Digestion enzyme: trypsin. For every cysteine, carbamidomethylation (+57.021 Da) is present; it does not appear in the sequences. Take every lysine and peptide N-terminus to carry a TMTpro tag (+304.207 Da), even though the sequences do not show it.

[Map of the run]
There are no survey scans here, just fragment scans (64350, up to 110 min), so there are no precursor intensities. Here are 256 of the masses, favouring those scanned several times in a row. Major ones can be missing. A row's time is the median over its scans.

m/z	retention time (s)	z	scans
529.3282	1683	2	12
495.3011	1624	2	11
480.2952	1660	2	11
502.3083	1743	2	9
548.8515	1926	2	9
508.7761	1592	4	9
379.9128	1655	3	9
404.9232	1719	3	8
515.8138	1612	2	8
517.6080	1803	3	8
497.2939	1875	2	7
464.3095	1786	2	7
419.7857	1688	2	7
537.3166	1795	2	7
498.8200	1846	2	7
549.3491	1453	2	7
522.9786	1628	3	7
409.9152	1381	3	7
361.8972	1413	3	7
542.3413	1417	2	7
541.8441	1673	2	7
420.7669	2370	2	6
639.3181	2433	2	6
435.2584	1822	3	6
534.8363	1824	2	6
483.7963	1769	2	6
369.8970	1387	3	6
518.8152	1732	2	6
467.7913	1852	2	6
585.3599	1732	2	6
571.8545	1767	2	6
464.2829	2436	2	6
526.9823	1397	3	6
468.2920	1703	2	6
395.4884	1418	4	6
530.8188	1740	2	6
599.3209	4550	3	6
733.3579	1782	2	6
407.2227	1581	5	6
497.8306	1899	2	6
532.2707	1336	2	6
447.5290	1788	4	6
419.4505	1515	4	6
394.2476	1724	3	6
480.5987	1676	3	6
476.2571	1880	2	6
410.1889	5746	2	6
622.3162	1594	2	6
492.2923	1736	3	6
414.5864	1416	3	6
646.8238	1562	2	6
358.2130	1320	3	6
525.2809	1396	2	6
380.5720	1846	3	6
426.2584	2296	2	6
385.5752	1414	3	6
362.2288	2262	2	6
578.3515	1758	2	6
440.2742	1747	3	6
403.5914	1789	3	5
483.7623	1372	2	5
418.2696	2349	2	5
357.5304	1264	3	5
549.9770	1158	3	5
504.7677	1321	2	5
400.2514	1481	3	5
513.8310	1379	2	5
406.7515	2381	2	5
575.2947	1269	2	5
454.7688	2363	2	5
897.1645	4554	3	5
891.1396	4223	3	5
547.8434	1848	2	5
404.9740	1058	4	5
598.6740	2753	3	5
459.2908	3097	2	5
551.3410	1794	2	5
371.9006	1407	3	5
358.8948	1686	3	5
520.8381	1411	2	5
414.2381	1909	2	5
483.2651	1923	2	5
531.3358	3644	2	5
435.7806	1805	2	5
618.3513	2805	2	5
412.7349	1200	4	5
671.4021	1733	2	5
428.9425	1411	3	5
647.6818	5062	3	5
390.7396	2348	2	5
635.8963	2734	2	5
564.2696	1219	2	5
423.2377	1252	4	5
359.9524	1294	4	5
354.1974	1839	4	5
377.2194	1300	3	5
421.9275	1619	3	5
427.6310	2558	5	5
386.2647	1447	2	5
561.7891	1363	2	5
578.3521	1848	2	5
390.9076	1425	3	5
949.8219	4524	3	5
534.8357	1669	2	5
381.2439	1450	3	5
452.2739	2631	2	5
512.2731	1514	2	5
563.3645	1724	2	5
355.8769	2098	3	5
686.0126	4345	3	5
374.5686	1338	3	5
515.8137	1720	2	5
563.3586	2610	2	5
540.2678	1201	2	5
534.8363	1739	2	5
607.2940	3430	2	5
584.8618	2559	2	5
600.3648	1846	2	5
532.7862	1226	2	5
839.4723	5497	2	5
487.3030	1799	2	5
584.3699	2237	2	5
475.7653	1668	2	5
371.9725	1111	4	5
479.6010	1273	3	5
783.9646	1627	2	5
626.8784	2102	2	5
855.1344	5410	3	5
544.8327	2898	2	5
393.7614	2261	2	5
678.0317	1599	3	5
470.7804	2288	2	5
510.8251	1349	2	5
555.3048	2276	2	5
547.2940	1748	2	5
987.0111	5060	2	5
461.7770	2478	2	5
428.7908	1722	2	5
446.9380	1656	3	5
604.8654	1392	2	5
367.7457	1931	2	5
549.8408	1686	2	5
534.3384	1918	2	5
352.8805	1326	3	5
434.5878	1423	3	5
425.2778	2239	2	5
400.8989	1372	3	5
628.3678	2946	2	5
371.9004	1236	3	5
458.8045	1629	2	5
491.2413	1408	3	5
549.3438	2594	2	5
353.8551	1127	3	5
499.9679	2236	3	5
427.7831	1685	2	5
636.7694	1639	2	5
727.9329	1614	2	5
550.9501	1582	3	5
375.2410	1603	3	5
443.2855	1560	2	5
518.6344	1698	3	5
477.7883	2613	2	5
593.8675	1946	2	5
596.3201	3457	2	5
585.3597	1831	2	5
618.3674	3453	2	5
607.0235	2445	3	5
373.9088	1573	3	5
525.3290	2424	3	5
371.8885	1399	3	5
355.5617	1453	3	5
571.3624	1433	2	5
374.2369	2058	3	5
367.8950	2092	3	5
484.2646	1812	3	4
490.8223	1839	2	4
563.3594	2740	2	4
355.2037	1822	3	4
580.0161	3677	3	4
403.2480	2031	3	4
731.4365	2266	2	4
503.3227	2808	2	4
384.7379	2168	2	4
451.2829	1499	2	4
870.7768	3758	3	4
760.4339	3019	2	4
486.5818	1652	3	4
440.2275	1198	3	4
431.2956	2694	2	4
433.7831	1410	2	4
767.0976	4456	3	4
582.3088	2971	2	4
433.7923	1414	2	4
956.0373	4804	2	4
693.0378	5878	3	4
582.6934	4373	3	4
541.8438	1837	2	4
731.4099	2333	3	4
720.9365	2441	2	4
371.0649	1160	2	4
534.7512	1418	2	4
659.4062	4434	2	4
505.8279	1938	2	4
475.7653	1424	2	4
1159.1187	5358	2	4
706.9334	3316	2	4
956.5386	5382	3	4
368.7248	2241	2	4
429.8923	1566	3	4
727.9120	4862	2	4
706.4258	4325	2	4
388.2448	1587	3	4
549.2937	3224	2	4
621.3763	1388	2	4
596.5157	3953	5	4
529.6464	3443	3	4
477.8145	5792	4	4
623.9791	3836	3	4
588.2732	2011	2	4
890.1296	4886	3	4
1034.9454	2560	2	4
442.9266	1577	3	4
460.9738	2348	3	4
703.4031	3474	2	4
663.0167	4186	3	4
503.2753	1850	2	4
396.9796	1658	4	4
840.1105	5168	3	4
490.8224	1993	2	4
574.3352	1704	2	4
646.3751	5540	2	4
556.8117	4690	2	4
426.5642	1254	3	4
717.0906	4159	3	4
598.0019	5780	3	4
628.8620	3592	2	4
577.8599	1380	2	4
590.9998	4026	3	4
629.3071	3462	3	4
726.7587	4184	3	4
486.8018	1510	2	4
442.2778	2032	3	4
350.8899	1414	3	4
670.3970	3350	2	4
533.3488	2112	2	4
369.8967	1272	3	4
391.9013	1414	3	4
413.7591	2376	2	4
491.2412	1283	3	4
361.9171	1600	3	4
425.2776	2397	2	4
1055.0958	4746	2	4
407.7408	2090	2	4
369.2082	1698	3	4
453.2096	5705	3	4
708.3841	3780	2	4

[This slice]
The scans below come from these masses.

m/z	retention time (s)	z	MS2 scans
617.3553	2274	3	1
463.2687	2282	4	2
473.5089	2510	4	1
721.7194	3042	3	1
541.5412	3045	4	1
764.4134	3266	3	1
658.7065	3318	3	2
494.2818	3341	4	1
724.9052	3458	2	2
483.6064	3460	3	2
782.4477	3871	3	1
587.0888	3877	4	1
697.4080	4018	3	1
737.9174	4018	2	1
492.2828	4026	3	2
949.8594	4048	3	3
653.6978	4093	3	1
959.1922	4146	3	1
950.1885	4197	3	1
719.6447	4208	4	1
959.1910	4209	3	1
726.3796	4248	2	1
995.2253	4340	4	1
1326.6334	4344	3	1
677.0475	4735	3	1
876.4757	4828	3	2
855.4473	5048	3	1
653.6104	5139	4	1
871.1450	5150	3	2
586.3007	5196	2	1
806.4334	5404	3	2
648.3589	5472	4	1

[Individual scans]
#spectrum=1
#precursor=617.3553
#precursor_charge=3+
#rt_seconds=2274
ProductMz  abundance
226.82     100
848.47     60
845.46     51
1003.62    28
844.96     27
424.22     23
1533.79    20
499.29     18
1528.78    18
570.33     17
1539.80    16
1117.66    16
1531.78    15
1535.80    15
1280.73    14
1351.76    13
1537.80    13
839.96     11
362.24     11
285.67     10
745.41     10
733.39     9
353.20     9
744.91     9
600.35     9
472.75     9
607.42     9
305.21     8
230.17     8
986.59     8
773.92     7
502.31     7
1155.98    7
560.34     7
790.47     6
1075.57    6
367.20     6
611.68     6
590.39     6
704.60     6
Putative peptide: GHAYNPVAEKR, high
Peak annotations:
| m/z | ion |
|---|---|
| 285.67 | b3++ |
| 305.21 | whole tag |
| 362.24 | b1 |
| 367.20 | b4++ |
| 424.22 | b5++ |
| 472.75 | b6++ |
| 499.29 | b2 |
| 502.31 | y6++ |
| 570.33 | b3 |
| 590.39 | y2-NH3 |
| 607.42 | y2 |
| 611.68 | precursor-NH3+++ |
| 733.39 | b4 |
| 744.91 | y10++ |
| 745.41 | y10++ isotope |
| 790.47 | y4-NH3 |
| 986.59 | y6-NH3 |
| 1003.62 | y6 |
| 1117.66 | y7 |
| 1280.73 | y8 |
| 1351.76 | y9 |

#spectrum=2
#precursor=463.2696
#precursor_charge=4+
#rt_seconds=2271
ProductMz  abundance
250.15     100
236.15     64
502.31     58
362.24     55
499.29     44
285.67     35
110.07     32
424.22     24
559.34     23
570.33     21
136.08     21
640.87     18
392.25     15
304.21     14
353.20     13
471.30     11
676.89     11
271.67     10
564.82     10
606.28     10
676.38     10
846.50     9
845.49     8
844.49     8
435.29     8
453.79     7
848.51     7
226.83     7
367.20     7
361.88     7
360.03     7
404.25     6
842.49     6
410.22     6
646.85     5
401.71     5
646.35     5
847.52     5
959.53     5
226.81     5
The same neutral mass as scan 1, in a different charge state and at about the same time. The peaks in common include scan 1's b1, b2, b3, b3++, b4++, b5++ and y6++.
Putative peptide: GHAYNPVAEKR, high
Peak annotations:
| m/z | ion |
|---|---|
| 110.07 | imm. H |
| 136.08 | imm. Y |
| 250.15 | b2++ |
| 285.67 | b3++ |
| 304.21 | y2++ |
| 362.24 | b1 |
| 367.20 | b4++ |
| 404.25 | y4++ |
| 424.22 | b5++ |
| 453.79 | y5++ |
| 471.30 | a2 |
| 499.29 | b2 |
| 502.31 | y6++ |
| 559.34 | y7++ |
| 570.33 | b3 |
| 640.87 | y8++ |
| 676.38 | y9++ |
| 676.89 | y9++ isotope |

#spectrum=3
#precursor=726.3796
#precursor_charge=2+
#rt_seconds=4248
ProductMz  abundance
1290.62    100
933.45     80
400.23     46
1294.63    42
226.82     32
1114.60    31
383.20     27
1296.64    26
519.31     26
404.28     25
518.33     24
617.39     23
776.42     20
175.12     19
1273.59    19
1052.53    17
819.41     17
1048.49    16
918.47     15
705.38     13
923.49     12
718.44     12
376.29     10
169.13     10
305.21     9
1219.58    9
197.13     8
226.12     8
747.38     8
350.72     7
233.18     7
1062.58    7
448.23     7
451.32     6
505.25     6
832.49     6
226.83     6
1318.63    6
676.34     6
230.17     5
Putative peptide: VDWAFEPQR, fairly high
Peak annotations:
| m/z | ion |
|---|---|
| 175.12 | y1 |
| 226.12 | int(PQ) |
| 305.21 | whole tag |
| 376.29 | a1 |
| 383.20 | y3-NH3 |
| 400.23 | y3 |
| 404.28 | b1 |
| 519.31 | b2 |
| 676.34 | y5 |
| 705.38 | b3 |
| 747.38 | y6 |
| 776.42 | b4 |
| 923.49 | b5 |
| 933.45 | y7 |
| 1048.49 | y8 |
| 1052.53 | b6 |

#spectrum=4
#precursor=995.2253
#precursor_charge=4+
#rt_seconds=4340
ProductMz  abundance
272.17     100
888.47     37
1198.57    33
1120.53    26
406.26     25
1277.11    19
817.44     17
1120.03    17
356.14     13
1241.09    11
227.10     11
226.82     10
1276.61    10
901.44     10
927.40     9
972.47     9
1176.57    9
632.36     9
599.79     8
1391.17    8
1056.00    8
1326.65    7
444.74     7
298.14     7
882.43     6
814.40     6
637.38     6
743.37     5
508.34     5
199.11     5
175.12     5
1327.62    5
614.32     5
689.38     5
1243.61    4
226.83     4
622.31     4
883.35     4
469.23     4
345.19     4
Putative peptide: TPEGQAPEEIIMDQHEEIEAVEPEASAEQVDPR, high
Peak annotations:
| m/z | ion |
|---|---|
| 175.12 | y1 |
| 199.11 | int(PE-CO) |
| 227.10 | int(PE) |
| 272.17 | y2 |
| 298.14 | int(APE) |
| 356.14 | int(PEE) |
| 406.26 | b1 |
| 469.23 | int(PEEI) |
| 599.79 | y11++ |
| 614.32 | y5 |
| 632.36 | b3 |
| 689.38 | b4 |
| 743.37 | y6 |
| 814.40 | y7 |
| 817.44 | b5 |
| 888.47 | b6 |
| 901.44 | y8 |
| 972.47 | y9 |
| 1120.03 | b17++ |
| 1120.53 | b17++ isotope |
| 1176.57 | b18++ |
| 1198.57 | y11 |
| 1241.09 | b19++ |
| 1243.61 | b9 |
| 1276.61 | b20++ |
| 1277.11 | b20++ isotope |
| 1327.62 | y12 |

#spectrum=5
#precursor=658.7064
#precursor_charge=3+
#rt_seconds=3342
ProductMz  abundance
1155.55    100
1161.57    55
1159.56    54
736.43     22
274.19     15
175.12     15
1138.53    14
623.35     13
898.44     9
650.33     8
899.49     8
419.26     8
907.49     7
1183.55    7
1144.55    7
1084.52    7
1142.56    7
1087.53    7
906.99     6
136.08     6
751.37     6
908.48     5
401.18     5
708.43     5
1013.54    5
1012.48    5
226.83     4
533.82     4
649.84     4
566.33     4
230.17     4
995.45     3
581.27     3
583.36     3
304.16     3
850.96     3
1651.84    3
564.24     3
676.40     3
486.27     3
Putative peptide: KDVDVWHPDVR, fairly high
Peak annotations:
| m/z | ion |
|---|---|
| 175.12 | y1 |
| 274.19 | y2 |
| 486.27 | y4 |
| 533.82 | b4++ |
| 583.36 | b5++ |
| 676.40 | b6++ |
| 850.96 | b9++ |
| 908.48 | y7 |
Likely also present: NFGLYNER, charge 2, m/z 658.85; its peaks: y2 304.16, b2 566.33, y4 581.27, b3 623.35, b4 736.43, y6 751.37, y7 898.44, b5 899.49, b6 1013.54

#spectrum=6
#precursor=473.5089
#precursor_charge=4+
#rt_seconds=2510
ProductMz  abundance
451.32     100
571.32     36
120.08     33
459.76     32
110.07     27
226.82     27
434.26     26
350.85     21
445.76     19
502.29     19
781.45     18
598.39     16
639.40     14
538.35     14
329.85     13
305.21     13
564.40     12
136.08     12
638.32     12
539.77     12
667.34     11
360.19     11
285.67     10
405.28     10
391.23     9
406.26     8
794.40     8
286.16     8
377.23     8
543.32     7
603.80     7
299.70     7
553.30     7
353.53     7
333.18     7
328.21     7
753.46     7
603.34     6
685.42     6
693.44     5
Putative peptide: EHPLHCAGSFK, high
Peak annotations:
| m/z | ion |
|---|---|
| 110.07 | imm. H |
| 120.08 | imm. F |
| 286.16 | b2++ |
| 299.70 | y2++ |
| 305.21 | whole tag |
| 360.19 | b6+++ |
| 391.23 | b4++ |
| 406.26 | a1 |
| 434.26 | b1 |
| 451.32 | y1 |
| 459.76 | b5++ |
| 539.77 | b6++ |
| 543.32 | a2 |
| 571.32 | b2 |
| 598.39 | y2 |
| 603.80 | b8++ |
| 638.32 | b9-H2O++ |
| 685.42 | y3 |
| 753.46 | a4 |
| 781.45 | b4 |

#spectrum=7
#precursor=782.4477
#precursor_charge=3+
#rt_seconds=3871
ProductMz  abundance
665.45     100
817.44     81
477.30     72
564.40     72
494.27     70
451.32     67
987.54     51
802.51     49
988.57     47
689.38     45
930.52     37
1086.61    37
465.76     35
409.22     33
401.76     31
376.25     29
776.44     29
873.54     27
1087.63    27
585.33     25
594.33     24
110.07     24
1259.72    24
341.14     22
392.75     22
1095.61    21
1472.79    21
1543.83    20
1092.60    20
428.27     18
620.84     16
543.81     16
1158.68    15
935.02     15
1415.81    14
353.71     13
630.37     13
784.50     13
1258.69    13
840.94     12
Putative peptide: ATPDQLGVTAVDAHTLK, high
Peak annotations:
| m/z | ion |
|---|---|
| 110.07 | imm. H |
| 341.14 | int(PDQ) |
| 376.25 | b1 |
| 392.75 | y4-H2O++ |
| 401.76 | y4++ |
| 428.27 | y5-H2O++ |
| 451.32 | y1 |
| 477.30 | b2 |
| 564.40 | y2 |
| 630.37 | y9++ |
| 665.45 | y3 |
| 689.38 | b4 |
| 776.44 | precursor-H2O+++ |
| 784.50 | y4-H2O |
| 802.51 | y4 |
| 817.44 | b5 |
| 840.94 | b14++ |
| 873.54 | y5 |
| 930.52 | b6 |
| 935.02 | y15++ |
| 987.54 | b7 |
| 988.57 | y6 |
| 1086.61 | b8 |
| 1087.63 | y7 |
| 1158.68 | y8 |
| 1258.69 | b10 |
| 1259.72 | y9 |
| 1415.81 | y11 |
| 1472.79 | b12 |
| 1543.83 | b13 |

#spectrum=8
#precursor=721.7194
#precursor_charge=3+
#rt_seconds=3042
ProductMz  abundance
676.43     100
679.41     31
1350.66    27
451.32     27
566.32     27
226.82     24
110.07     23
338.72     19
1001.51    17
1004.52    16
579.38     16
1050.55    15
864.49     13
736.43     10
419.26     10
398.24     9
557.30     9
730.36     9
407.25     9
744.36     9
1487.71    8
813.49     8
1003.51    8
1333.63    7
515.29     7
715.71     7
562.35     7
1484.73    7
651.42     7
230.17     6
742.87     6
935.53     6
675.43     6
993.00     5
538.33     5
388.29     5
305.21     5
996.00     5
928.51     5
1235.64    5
Putative peptide: NFIGQADNADHPQK, high
Peak annotations:
| m/z | ion |
|---|---|
| 110.07 | imm. H |
| 305.21 | whole tag |
| 338.72 | y3++ |
| 407.25 | y4++ |
| 419.26 | b1 |
| 451.32 | y1 |
| 538.33 | a2 |
| 557.30 | y7++ |
| 562.35 | y2-NH3 |
| 566.32 | b2 |
| 579.38 | y2 |
| 651.42 | a3 |
| 676.43 | y3 |
| 679.41 | b3 |
| 715.71 | precursor-H2O+++ |
| 736.43 | b4 |
| 742.87 | y11++ |
| 744.36 | b11++ |
| 813.49 | y4 |
| 864.49 | b5 |
| 928.51 | y5 |
| 935.53 | b6 |
| 1050.55 | b7 |
| 1235.64 | b9 |
| 1333.63 | b10-NH3 |
| 1350.66 | b10 |
| 1484.73 | y11 |
| 1487.71 | b11 |

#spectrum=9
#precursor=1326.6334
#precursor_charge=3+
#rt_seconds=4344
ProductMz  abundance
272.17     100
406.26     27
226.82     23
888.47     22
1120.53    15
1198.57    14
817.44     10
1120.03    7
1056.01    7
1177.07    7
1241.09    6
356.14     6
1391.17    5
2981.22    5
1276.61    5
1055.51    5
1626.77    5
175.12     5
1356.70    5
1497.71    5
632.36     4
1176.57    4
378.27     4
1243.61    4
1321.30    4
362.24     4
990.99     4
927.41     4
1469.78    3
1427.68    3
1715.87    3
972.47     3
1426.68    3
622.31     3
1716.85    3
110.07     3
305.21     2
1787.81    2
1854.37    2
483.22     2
Same neutral mass as scan 4, in a different charge state and at about the same time. Shared peaks include scan 4's b17++, b18++, b19++, b20++, y1, y2, y9 and y11.
Putative peptide: TPEGQAPEEIIMDQHEEIEAVEPEASAEQVDPR, high
Peak annotations:
| m/z | ion |
|---|---|
| 110.07 | imm. H |
| 175.12 | y1 |
| 272.17 | y2 |
| 305.21 | whole tag |
| 356.14 | int(PEE) |
| 378.27 | a1 |
| 406.26 | b1 |
| 483.22 | int(PEGQA) |
| 632.36 | b3 |
| 817.44 | b5 |
| 888.47 | b6 |
| 972.47 | y9 |
| 990.99 | b15++ |
| 1055.51 | b16++ |
| 1056.01 | b16++ isotope |
| 1120.03 | b17++ |
| 1120.53 | b17++ isotope |
| 1176.57 | b18++ |
| 1177.07 | b18++ isotope |
| 1198.57 | y11 |
| 1241.09 | b19++ |
| 1243.61 | b9 |
| 1276.61 | b20++ |
| 1356.70 | b10 |
| 1426.68 | y13 |
| 1427.68 | y13 isotope |
| 1469.78 | b11 |
| 1497.71 | y14 |
| 1626.77 | y15 |

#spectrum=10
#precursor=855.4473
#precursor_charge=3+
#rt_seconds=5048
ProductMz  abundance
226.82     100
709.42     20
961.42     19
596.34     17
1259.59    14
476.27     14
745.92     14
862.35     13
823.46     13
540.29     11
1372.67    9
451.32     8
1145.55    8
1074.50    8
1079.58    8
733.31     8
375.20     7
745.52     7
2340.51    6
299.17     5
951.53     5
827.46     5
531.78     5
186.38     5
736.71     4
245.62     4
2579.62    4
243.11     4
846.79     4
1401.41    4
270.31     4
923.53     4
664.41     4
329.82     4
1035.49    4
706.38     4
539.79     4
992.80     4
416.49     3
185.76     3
Putative peptide: YQINQQLLNALVEQDDAER, high
Peak annotations:
| m/z | ion |
|---|---|
| 245.62 | y4++ |
| 299.17 | int(LNA) |
| 375.20 | y3 |
| 596.34 | b2 |
| 709.42 | b3 |
| 733.31 | y6 |
| 823.46 | b4 |
| 862.35 | y7 |
| 923.53 | a5 |
| 951.53 | b5 |
| 961.42 | y8 |
| 1074.50 | y9 |
| 1079.58 | b6 |
| 1145.55 | y10 |
| 1259.59 | y11 |
| 1372.67 | y12 |

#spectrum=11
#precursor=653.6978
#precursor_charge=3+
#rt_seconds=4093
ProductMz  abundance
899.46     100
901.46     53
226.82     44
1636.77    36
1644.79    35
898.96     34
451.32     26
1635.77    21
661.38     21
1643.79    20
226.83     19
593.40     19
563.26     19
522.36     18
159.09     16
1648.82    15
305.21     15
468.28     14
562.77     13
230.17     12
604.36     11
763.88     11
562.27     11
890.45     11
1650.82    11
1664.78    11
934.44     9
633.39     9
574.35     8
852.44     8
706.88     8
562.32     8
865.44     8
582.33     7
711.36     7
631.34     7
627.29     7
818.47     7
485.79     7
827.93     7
Putative peptide: EIGM[+15.9949]TPLALM[+15.9949]DK, fairly high
Peak annotations:
| m/z | ion |
|---|---|
| 305.21 | whole tag |
| 451.32 | y1 |
| 604.36 | b3 |
| 706.88 | y10++ |
| 852.44 | b5 |

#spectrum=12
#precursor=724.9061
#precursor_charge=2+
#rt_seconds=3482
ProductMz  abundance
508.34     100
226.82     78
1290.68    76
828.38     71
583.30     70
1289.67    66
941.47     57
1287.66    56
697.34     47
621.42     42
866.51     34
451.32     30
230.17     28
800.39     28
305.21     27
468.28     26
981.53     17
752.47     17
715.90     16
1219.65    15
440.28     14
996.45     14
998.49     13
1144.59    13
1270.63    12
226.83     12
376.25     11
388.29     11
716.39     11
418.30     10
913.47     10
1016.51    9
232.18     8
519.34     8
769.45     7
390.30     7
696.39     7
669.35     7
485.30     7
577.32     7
Putative peptide: YDNMIGK, high
Peak annotations:
| m/z | ion |
|---|---|
| 305.21 | whole tag |
| 440.28 | a1 |
| 451.32 | y1 |
| 468.28 | b1 |
| 508.34 | y2 |
| 583.30 | b2 |
| 621.42 | y3 |
| 669.35 | a3 |
| 697.34 | b3 |
| 715.90 | precursor-H2O++ |
| 716.39 | precursor-NH3++ |
| 752.47 | y4 |
| 800.39 | a4 |
| 828.38 | b4 |
| 866.51 | y5 |
| 913.47 | a5 |
| 941.47 | b5 |
| 981.53 | y6 |
| 998.49 | b6 |

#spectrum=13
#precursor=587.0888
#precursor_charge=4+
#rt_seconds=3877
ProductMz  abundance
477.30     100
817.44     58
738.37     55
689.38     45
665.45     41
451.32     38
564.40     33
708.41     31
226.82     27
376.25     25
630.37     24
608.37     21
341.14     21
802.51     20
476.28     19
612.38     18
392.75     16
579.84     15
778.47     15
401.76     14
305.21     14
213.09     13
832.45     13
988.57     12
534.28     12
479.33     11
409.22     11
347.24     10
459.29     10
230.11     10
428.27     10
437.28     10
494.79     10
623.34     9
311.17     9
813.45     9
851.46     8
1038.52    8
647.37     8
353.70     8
Same neutral mass as scan 7, in a different charge state and at about the same time. Recurring here: scan 7's b5, y1, y2, y3, y4, y4++, y6 and y9++.
Putative peptide: ATPDQLGVTAVDAHTLK, high
Peak annotations:
| m/z | ion |
|---|---|
| 213.09 | int(PD) |
| 305.21 | whole tag |
| 341.14 | int(PDQ) |
| 376.25 | b1 |
| 392.75 | y4-H2O++ |
| 401.76 | y4++ |
| 428.27 | y5-H2O++ |
| 437.28 | y5++ |
| 451.32 | y1 |
| 459.29 | b2-H2O |
| 477.30 | b2 |
| 494.79 | y6++ |
| 564.40 | y2 |
| 579.84 | y8++ |
| 630.37 | y9++ |
| 665.45 | y3 |
| 689.38 | b4 |
| 708.41 | y11++ |
| 802.51 | y4 |
| 817.44 | b5 |
| 988.57 | y6 |

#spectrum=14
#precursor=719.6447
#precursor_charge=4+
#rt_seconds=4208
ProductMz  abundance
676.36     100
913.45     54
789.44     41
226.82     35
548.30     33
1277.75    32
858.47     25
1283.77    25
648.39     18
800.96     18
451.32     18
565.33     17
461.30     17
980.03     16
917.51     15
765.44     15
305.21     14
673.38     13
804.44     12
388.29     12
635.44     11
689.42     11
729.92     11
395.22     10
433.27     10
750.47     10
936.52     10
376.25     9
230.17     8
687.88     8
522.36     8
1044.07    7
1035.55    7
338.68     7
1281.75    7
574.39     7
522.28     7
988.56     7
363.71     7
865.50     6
Putative peptide: AGDQIQSGVDAAIKPGNT[+27.9949]LPMR, medium
Peak annotations:
| m/z | ion |
|---|---|
| 305.21 | whole tag |
| 376.25 | b1 |
| 433.27 | b2 |
| 548.30 | b3 |
| 673.38 | y9++ |
| 676.36 | b4 |
| 729.92 | y10++ |
| 765.44 | y11++ |
| 789.44 | b5 |
| 800.96 | y12++ |
| 858.47 | y13++ |
| 913.45 | y8 |
| 936.52 | y15++ |
| 980.03 | y16++ |
| 1035.55 | y17-NH3++ |
| 1044.07 | y17++ |

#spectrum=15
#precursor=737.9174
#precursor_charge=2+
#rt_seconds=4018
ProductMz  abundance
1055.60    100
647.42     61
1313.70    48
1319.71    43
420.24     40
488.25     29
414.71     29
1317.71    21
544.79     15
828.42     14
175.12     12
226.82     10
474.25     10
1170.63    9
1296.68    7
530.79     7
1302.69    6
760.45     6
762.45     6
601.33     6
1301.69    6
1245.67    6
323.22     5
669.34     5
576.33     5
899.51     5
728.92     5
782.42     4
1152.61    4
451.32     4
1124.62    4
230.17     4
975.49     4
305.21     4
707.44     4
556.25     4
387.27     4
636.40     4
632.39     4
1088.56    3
Putative peptide: N[+0.9840]GVHDFILVR, high
Peak annotations:
| m/z | ion |
|---|---|
| 175.12 | y1 |
| 305.21 | whole tag |
| 387.27 | y3 |
| 414.71 | b5++ |
| 420.24 | b1 |
| 488.25 | b6++ |
| 544.79 | b7++ |
| 576.33 | b3 |
| 601.33 | b8++ |
| 647.42 | y5 |
| 728.92 | precursor-H2O++ |
| 762.45 | y6 |
| 828.42 | b5 |
| 899.51 | y7 |
| 975.49 | b6 |
| 1055.60 | y9 |
| 1088.56 | b7 |

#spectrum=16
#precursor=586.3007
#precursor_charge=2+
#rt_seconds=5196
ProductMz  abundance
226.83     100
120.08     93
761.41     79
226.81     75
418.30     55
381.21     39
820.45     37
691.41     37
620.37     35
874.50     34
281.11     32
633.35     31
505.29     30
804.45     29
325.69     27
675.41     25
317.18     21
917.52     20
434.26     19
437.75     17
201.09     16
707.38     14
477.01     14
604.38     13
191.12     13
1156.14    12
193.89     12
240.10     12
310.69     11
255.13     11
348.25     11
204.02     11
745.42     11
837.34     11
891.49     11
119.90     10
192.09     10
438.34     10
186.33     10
Putative peptide: IWSEAFD, fairly high
Peak annotations:
| m/z | ion |
|---|---|
| 120.08 | imm. F |
| 281.11 | y2 |
| 418.30 | b1 |
| 604.38 | b2 |
| 691.41 | b3 |
| 820.45 | b4 |
| 891.49 | b5 |

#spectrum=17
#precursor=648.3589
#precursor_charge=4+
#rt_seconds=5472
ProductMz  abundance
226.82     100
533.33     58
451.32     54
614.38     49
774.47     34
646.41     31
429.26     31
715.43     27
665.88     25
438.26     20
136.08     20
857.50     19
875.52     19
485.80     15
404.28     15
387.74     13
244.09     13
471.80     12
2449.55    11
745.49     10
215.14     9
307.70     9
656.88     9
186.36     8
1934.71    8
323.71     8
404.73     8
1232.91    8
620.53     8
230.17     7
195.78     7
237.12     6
Putative peptide: VELQTLVNEITDSETYK, high
Peak annotations:
| m/z | ion |
|---|---|
| 136.08 | imm. Y |
| 215.14 | int(TL) |
| 244.09 | int(NE) |
| 307.70 | y2++ |
| 404.28 | b1 |
| 451.32 | y1 |
| 533.33 | b2 |
| 614.38 | y2 |
| 646.41 | b3 |
| 715.43 | y3 |
| 774.47 | b4 |
| 857.50 | b5-H2O |
| 875.52 | b5 |

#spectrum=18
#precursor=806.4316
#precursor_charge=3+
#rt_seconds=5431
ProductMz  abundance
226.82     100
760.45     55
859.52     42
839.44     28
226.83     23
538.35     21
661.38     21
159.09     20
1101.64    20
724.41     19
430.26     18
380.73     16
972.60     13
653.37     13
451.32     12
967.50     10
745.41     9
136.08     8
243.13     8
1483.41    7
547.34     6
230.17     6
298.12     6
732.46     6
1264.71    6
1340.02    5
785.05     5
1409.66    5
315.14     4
Putative peptide: IENVVLEYWQDADSK, high
Peak annotations:
| m/z | ion |
|---|---|
| 136.08 | imm. Y |
| 159.09 | imm. W |
| 243.13 | int(LE) |
| 315.14 | int(WQ) |
| 451.32 | y1 |
| 538.35 | y2 |
| 547.34 | b2 |
| 653.37 | y3 |
| 661.38 | b3 |
| 724.41 | y4 |
| 732.46 | a4 |
| 760.45 | b4 |
| 839.44 | y5 |
| 859.52 | b5 |
| 967.50 | y6 |
| 972.60 | b6 |
| 1101.64 | b7 |
| 1264.71 | b8 |

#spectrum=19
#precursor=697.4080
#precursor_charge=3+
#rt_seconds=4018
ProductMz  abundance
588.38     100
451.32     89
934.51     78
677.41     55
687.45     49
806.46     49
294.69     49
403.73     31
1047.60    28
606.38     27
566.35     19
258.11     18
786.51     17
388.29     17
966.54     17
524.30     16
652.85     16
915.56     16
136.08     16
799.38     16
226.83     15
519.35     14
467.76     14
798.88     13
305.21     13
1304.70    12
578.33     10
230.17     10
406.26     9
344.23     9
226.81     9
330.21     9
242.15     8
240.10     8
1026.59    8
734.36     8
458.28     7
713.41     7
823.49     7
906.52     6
Putative peptide: TLSAEQIQEVVHK, high
Peak annotations:
| m/z | ion |
|---|---|
| 240.10 | int(EQ-H2O) |
| 242.15 | int(QI) |
| 258.11 | int(EQ) |
| 294.69 | y2++ |
| 305.21 | whole tag |
| 344.23 | y3++ |
| 406.26 | b1 |
| 451.32 | y1 |
| 458.28 | y5++ |
| 519.35 | b2 |
| 588.38 | y2 |
| 606.38 | b3 |
| 677.41 | b4 |
| 687.45 | y3 |
| 786.51 | y4 |
| 806.46 | b5 |
| 906.52 | a6 |
| 915.56 | y5 |
| 934.51 | b6 |
| 1026.59 | y6-NH3 |
| 1047.60 | b7 |
| 1304.70 | b9 |

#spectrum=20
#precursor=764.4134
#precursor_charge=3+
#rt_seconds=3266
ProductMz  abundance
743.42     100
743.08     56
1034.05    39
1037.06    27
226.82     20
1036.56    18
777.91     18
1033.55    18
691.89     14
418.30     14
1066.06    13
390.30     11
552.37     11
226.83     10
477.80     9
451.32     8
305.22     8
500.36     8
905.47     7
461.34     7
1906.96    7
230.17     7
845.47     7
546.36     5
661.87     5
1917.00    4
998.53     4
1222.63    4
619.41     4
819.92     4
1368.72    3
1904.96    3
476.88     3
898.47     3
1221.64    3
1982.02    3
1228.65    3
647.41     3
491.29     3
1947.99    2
Putative peptide: IQTM[+15.9949]DNQADRFVTK, high
Peak annotations:
| m/z | ion |
|---|---|
| 305.22 | whole tag |
| 390.30 | a1 |
| 418.30 | b1 |
| 451.32 | y1 |
| 477.80 | y5++ |
| 546.36 | b2 |
| 552.37 | y2 |
| 619.41 | a3 |
| 647.41 | b3 |
| 691.89 | y9++ |
| 743.08 | precursor-CH4SO+++ |
| 743.42 | precursor-CH4SO+++ isotope |
| 845.47 | b5-CH4SO |

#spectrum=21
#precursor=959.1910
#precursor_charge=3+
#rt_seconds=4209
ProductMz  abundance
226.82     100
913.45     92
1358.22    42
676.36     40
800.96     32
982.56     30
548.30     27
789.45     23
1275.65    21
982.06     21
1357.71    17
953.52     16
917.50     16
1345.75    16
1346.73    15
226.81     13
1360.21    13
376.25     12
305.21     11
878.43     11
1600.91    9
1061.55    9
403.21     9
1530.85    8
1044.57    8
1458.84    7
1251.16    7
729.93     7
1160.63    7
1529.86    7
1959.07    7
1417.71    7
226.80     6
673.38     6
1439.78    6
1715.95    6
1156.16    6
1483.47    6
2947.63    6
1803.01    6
Putative peptide: AGDQIQSGVDAAIKPGNT[+27.9949]LPMR, medium
Peak annotations:
| m/z | ion |
|---|---|
| 305.21 | whole tag |
| 376.25 | b1 |
| 403.21 | y3 |
| 548.30 | b3 |
| 673.38 | y9++ |
| 676.36 | b4 |
| 729.93 | y10++ |
| 789.45 | b5 |
| 800.96 | y12++ |
| 913.45 | y8 |
| 917.50 | b6 |
| 953.52 | precursor-NH3+++ |
| 982.06 | b14++ |
| 982.56 | b14++ isotope |
| 1061.55 | b8 |
| 1160.63 | b9 |
| 1275.65 | b10 |
| 1345.75 | y9 |
| 1417.71 | b12 |
| 1458.84 | y10 |
| 1529.86 | y11 |
| 1600.91 | y12 |
| 1715.95 | y13 |
| 1959.07 | y16 |

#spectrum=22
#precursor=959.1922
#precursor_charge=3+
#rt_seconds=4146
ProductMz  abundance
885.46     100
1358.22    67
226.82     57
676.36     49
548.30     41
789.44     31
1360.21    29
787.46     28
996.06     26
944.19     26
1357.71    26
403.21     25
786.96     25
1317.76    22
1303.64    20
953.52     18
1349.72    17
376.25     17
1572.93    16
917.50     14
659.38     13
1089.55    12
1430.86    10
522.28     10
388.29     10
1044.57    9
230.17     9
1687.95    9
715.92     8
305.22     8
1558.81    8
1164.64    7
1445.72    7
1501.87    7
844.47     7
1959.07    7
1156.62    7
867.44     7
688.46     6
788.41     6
Putative peptide: AGDQIQS[+27.9949]GVDAAIKPGNTLPMR, fairly high
Peak annotations:
| m/z | ion |
|---|---|
| 305.22 | whole tag |
| 376.25 | b1 |
| 403.21 | y3 |
| 548.30 | b3 |
| 659.38 | y9++ |
| 676.36 | b4 |
| 688.46 | int(AAIK) |
| 715.92 | y10++ |
| 786.96 | y12++ |
| 787.46 | y12++ isotope |
| 788.41 | y7 |
| 789.44 | b5 |
| 844.47 | y13++ |
| 867.44 | y8-H2O |
| 885.46 | y8 |
| 917.50 | b6 |
| 953.52 | precursor-NH3+++ |
| 996.06 | b14++ |
| 1089.55 | b8 |
| 1164.64 | y19++ |
| 1303.64 | b10 |
| 1317.76 | y9 |
| 1430.86 | y10 |
| 1445.72 | b12 |
| 1501.87 | y11 |
| 1558.81 | b13 |
| 1572.93 | y12 |
| 1687.95 | y13 |
| 1959.07 | y16 |

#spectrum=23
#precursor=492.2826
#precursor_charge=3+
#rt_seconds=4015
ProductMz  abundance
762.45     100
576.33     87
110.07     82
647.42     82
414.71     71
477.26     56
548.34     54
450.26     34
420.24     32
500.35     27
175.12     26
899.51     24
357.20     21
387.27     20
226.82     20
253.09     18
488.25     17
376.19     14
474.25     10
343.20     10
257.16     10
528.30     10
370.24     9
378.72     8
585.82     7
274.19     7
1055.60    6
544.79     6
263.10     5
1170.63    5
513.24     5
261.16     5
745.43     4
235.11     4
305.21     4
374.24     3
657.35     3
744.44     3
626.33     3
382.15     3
The same neutral mass as scan 15, at another charge and at about the same time. Recurring here: scan 15's b6++, b7++, y1, y3, y5, y6, y7 and y9.
Putative peptide: N[+0.9840]GVHDFILVR, high
Peak annotations:
| m/z | ion |
|---|---|
| 110.07 | imm. H |
| 175.12 | y1 |
| 235.11 | int(DF-CO) |
| 253.09 | int(HD) |
| 257.16 | y2-NH3 |
| 261.16 | int(FI) |
| 263.10 | int(DF) |
| 274.19 | y2 |
| 305.21 | whole tag |
| 357.20 | b4++ |
| 370.24 | y3-NH3 |
| 374.24 | int(FIL) |
| 376.19 | int(DFI) |
| 387.27 | y3 |
| 414.71 | b5++ |
| 420.24 | b1 |
| 450.26 | y7++ |
| 477.26 | b2 |
| 488.25 | b6++ |
| 500.35 | y4 |
| 513.24 | int(HDFI) |
| 528.30 | y9++ |
| 544.79 | b7++ |
| 548.34 | a3 |
| 576.33 | b3 |
| 647.42 | y5 |
| 744.44 | y6-H2O |
| 745.43 | y6-NH3 |
| 762.45 | y6 |
| 899.51 | y7 |
| 1055.60 | y9 |

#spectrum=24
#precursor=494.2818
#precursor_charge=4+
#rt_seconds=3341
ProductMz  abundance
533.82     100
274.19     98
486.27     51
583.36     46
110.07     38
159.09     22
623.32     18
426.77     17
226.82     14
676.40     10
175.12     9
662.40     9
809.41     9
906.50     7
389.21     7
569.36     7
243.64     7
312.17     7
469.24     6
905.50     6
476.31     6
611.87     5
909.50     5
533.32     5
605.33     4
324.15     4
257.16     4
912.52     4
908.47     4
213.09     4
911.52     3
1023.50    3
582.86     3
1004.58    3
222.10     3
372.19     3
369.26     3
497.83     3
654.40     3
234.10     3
Same neutral mass as scan 5, in a different charge state and at about the same time. The peaks in common include scan 5's b4++, b5++, b6++, y1, y2, y4 and y7.
Putative peptide: KDVDVWHPDVR, high
Peak annotations:
| m/z | ion |
|---|---|
| 110.07 | imm. H |
| 159.09 | imm. W |
| 175.12 | y1 |
| 213.09 | int(PD) |
| 243.64 | y4++ |
| 257.16 | y2-NH3 |
| 274.19 | y2 |
| 312.17 | y5++ |
| 324.15 | int(WH) |
| 369.26 | b1++ |
| 372.19 | y3-NH3 |
| 389.21 | y3 |
| 426.77 | b2++ |
| 469.24 | y4-NH3 |
| 476.31 | b3++ |
| 486.27 | y4 |
| 533.82 | b4++ |
| 583.36 | b5++ |
| 623.32 | y5 |
| 676.40 | b6++ |
| 809.41 | y6 |
| 908.47 | y7 |
| 1023.50 | y8 |

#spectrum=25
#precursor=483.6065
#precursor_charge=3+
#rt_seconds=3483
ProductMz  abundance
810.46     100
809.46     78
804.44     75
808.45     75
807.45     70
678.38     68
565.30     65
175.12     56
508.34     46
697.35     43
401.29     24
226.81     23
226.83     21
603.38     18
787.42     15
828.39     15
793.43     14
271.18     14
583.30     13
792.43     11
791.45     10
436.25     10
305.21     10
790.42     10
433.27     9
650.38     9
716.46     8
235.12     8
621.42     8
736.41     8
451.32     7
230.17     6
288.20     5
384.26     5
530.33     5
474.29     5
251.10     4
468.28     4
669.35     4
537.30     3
Same neutral mass as scan 12, at another charge and at about the same time. Shared peaks include scan 12's b1, b2, b3, b4, y1, y2 and y3.
Putative peptide: YDNMIGK, high
Peak annotations:
| m/z | ion |
|---|---|
| 305.21 | whole tag |
| 451.32 | y1 |
| 468.28 | b1 |
| 508.34 | y2 |
| 565.30 | b2-H2O |
| 583.30 | b2 |
| 621.42 | y3 |
| 669.35 | a3 |
| 697.35 | b3 |
| 828.39 | b4 |

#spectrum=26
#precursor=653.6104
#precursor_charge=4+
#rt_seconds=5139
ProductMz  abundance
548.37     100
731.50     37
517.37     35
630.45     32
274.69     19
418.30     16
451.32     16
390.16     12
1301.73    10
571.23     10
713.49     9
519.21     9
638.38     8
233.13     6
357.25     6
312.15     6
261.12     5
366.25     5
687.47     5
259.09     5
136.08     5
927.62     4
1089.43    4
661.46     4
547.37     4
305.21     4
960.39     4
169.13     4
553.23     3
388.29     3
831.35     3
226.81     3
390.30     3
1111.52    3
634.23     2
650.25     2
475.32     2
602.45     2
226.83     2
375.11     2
Putative peptide: LVITPVDGSDPYEEMIPK, high
Peak annotations:
| m/z | ion |
|---|---|
| 136.08 | imm. Y |
| 233.13 | int(PY-CO) |
| 259.09 | int(EE) |
| 261.12 | int(PY) |
| 274.69 | y2++ |
| 305.21 | whole tag |
| 312.15 | int(PVD) |
| 375.11 | int(DGSD) |
| 390.16 | int(PYE) |
| 390.30 | a1 |
| 418.30 | b1 |
| 451.32 | y1 |
| 517.37 | b2 |
| 519.21 | int(PYEE) |
| 548.37 | y2 |
| 571.23 | int(PVDGSD) |
| 602.45 | a3 |
| 630.45 | b3 |
| 650.25 | int(PYEEM) |
| 661.46 | y3 |
| 713.49 | b4-H2O |
| 731.50 | b4 |
| 927.62 | b6 |
| 1301.73 | b10 |

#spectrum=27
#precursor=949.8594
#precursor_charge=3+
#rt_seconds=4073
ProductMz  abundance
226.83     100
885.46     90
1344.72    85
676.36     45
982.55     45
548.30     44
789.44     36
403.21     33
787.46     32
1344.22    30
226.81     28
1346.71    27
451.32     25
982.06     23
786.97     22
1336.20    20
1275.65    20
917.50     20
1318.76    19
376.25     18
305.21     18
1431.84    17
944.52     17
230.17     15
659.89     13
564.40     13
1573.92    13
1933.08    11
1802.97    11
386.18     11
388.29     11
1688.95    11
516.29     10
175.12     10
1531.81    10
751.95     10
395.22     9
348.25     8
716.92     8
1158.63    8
Relative to scan 22, the neutral mass is about 28.00 Da lighter. Recurring here: that scan's b1, b3, b4, b5, b6, y3, y8 and y12++. Moved by the same mass, divided by the ion's charge: that scan's b10 to 1275.65, b14++ to 982.06.
Putative peptide: AGDQIQSGVDAAIKPGNTLPMR, fairly high
Peak annotations:
| m/z | ion |
|---|---|
| 175.12 | y1 |
| 305.21 | whole tag |
| 348.25 | a1 |
| 376.25 | b1 |
| 386.18 | y3-NH3 |
| 403.21 | y3 |
| 516.29 | y4 |
| 548.30 | b3 |
| 676.36 | b4 |
| 786.97 | y12++ |
| 787.46 | y12++ isotope |
| 789.44 | b5 |
| 885.46 | y8 |
| 917.50 | b6 |
| 982.06 | b14++ |
| 982.55 | b14++ isotope |
| 1275.65 | b10 |

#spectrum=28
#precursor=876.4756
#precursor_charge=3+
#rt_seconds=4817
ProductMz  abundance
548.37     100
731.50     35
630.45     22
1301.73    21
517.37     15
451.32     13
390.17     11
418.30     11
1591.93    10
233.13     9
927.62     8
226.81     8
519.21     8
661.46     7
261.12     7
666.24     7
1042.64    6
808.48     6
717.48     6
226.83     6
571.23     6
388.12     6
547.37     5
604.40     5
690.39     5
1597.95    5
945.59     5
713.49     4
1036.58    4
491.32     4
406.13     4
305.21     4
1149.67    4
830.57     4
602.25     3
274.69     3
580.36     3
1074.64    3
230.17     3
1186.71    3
Relative to scan 26, the neutral mass is about 15.99 Da heavier. Shared peaks include scan 26's b3, b4, b6, b10, y1, y2, y2++ and y3.
Putative peptide: LVITPVDGSDPYEEM[+15.9949]IPK, high
Peak annotations:
| m/z | ion |
|---|---|
| 233.13 | int(PY-CO) |
| 261.12 | int(PY) |
| 274.69 | y2++ |
| 305.21 | whole tag |
| 388.12 | int(EEM[+15.9949]-H2O) |
| 390.17 | int(PYE) |
| 406.13 | int(EEM[+15.9949]) |
| 418.30 | b1 |
| 451.32 | y1 |
| 517.37 | b2 |
| 519.21 | int(PYEE) |
| 548.37 | y2 |
| 571.23 | int(PVDGSD) |
| 630.45 | b3 |
| 661.46 | y3 |
| 666.24 | int(PYEEM[+15.9949]) |
| 713.49 | b4-H2O |
| 731.50 | b4 |
| 927.62 | b6 |
| 1042.64 | b7 |
| 1186.71 | b9 |
| 1301.73 | b10 |

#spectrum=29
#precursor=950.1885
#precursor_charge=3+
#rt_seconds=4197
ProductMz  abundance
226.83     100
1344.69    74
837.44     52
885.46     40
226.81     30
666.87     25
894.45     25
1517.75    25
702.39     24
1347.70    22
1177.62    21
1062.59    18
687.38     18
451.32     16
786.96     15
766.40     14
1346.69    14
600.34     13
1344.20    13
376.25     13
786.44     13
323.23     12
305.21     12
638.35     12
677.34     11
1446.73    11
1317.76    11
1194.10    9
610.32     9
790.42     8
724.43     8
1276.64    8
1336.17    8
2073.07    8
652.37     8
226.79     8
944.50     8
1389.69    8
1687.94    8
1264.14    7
Relative to scan 27, the neutral mass is about 0.99 Da heavier. Shared peaks include that scan's b1, y8 and y12++. Shifted by that mass: scan 27's b4 to 677.34, b5 to 790.42, b10 to 1276.64.
Putative peptide: AGDQ[+0.9840]IQSGVDAAIKPGNTLPMR, fairly high
Peak annotations:
| m/z | ion |
|---|---|
| 305.21 | whole tag |
| 376.25 | b1 |
| 677.34 | b4 |
| 786.96 | y12++ |
| 790.42 | b5 |
| 885.46 | y8 |
| 944.50 | precursor-NH3+++ |
| 1276.64 | b10 |
| 1317.76 | y9 |
| 1687.94 | y13 |

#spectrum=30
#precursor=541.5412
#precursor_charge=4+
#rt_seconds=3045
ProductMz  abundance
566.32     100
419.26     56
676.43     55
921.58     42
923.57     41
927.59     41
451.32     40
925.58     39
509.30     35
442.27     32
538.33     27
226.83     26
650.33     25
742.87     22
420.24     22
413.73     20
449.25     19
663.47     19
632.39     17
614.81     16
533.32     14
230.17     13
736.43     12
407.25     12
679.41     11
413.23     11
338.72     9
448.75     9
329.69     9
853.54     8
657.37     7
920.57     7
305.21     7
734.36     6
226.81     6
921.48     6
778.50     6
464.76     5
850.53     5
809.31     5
The same neutral mass as scan 8, at another charge and at about the same time. Recurring here: scan 8's b2, b3, b4, y1, y3, y3++, y4++ and y11++.
Putative peptide: NFIGQADNADHPQK, high
Peak annotations:
| m/z | ion |
|---|---|
| 305.21 | whole tag |
| 338.72 | y3++ |
| 407.25 | y4++ |
| 419.26 | b1 |
| 451.32 | y1 |
| 464.76 | y5++ |
| 538.33 | a2 |
| 566.32 | b2 |
| 614.81 | y8++ |
| 650.33 | y9++ |
| 676.43 | y3 |
| 679.41 | b3 |
| 734.36 | y11-NH3++ |
| 736.43 | b4 |
| 742.87 | y11++ |

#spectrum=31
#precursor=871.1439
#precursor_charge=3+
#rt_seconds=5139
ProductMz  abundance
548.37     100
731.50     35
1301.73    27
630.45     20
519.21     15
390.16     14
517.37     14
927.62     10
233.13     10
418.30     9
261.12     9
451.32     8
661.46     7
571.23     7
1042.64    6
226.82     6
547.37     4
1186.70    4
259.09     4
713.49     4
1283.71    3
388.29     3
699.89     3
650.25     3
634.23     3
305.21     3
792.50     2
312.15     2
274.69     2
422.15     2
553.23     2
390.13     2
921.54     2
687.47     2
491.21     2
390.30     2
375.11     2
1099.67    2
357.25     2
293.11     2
Same neutral mass as scan 26, at another charge and at about the same time. Recurring here: that scan's b3, b4, b6, b10, y1, y2, y2++ and y3.
Putative peptide: LVITPVDGSDPYEEMIPK, high
Peak annotations:
| m/z | ion |
|---|---|
| 233.13 | int(PY-CO) |
| 259.09 | int(EE) |
| 261.12 | int(PY) |
| 274.69 | y2++ |
| 293.11 | int(YE) |
| 305.21 | whole tag |
| 312.15 | int(PVD) |
| 375.11 | int(DGSD) |
| 390.13 | int(EEM) |
| 390.16 | int(PYE) |
| 390.30 | a1 |
| 418.30 | b1 |
| 422.15 | int(YEE) |
| 451.32 | y1 |
| 517.37 | b2 |
| 519.21 | int(PYEE) |
| 548.37 | y2 |
| 571.23 | int(PVDGSD) |
| 630.45 | b3 |
| 650.25 | int(PYEEM) |
| 661.46 | y3 |
| 713.49 | b4-H2O |
| 731.50 | b4 |
| 792.50 | y4 |
| 921.54 | y5 |
| 927.62 | b6 |
| 1042.64 | b7 |
| 1099.67 | b8 |
| 1186.70 | b9 |
| 1283.71 | b10-H2O |
| 1301.73 | b10 |

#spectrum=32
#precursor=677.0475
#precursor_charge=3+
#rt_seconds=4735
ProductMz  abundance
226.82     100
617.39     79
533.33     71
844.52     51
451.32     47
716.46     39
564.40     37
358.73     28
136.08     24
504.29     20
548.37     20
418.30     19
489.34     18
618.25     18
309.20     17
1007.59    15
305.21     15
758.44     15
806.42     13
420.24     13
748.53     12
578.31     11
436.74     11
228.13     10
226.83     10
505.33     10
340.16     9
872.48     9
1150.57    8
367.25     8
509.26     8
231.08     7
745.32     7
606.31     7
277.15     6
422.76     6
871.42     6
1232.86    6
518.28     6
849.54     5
Putative peptide: DIPQNYDMALLK, high
Peak annotations:
| m/z | ion |
|---|---|
| 136.08 | imm. Y |
| 305.21 | whole tag |
| 340.16 | int(PQN) |
| 420.24 | b1 |
| 451.32 | y1 |
| 505.33 | a2 |
| 533.33 | b2 |
| 564.40 | y2 |
| 618.25 | int(PQNYD) |
| 748.53 | y4 |
| 758.44 | b4 |
| 872.48 | b5 |
| 1150.57 | b7 |

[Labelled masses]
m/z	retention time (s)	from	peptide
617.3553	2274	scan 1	GHAYNPVAEKR
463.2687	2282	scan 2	GHAYNPVAEKR
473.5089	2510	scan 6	EHPLHCAGSFK
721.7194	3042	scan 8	NFIGQADNADHPQK
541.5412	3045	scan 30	NFIGQADNADHPQK
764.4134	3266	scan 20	IQTM[+15.9949]DNQADRFVTK
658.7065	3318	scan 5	KDVDVWHPDVR
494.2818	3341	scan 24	KDVDVWHPDVR
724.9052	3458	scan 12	YDNMIGK
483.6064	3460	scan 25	YDNMIGK
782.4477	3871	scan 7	ATPDQLGVTAVDAHTLK
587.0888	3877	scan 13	ATPDQLGVTAVDAHTLK
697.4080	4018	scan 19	TLSAEQIQEVVHK
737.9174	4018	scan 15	N[+0.9840]GVHDFILVR
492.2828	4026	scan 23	N[+0.9840]GVHDFILVR
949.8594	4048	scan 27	AGDQIQSGVDAAIKPGNTLPMR
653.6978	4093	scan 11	EIGM[+15.9949]TPLALM[+15.9949]DK
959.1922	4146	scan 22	AGDQIQS[+27.9949]GVDAAIKPGNTLPMR
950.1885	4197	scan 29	AGDQ[+0.9840]IQSGVDAAIKPGNTLPMR
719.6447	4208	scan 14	AGDQIQSGVDAAIKPGNT[+27.9949]LPMR (uncertain)
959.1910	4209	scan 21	AGDQIQSGVDAAIKPGNT[+27.9949]LPMR (uncertain)
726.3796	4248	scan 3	VDWAFEPQR
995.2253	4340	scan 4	TPEGQAPEEIIMDQHEEIEAVEPEASAEQVDPR
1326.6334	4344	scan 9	TPEGQAPEEIIMDQHEEIEAVEPEASAEQVDPR
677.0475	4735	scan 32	DIPQNYDMALLK
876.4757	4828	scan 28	LVITPVDGSDPYEEM[+15.9949]IPK
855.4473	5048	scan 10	YQINQQLLNALVEQDDAER
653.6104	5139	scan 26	LVITPVDGSDPYEEMIPK
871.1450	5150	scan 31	LVITPVDGSDPYEEMIPK
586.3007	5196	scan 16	IWSEAFD
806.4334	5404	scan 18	IENVVLEYWQDADSK
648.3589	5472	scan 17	VELQTLVNEITDSETYK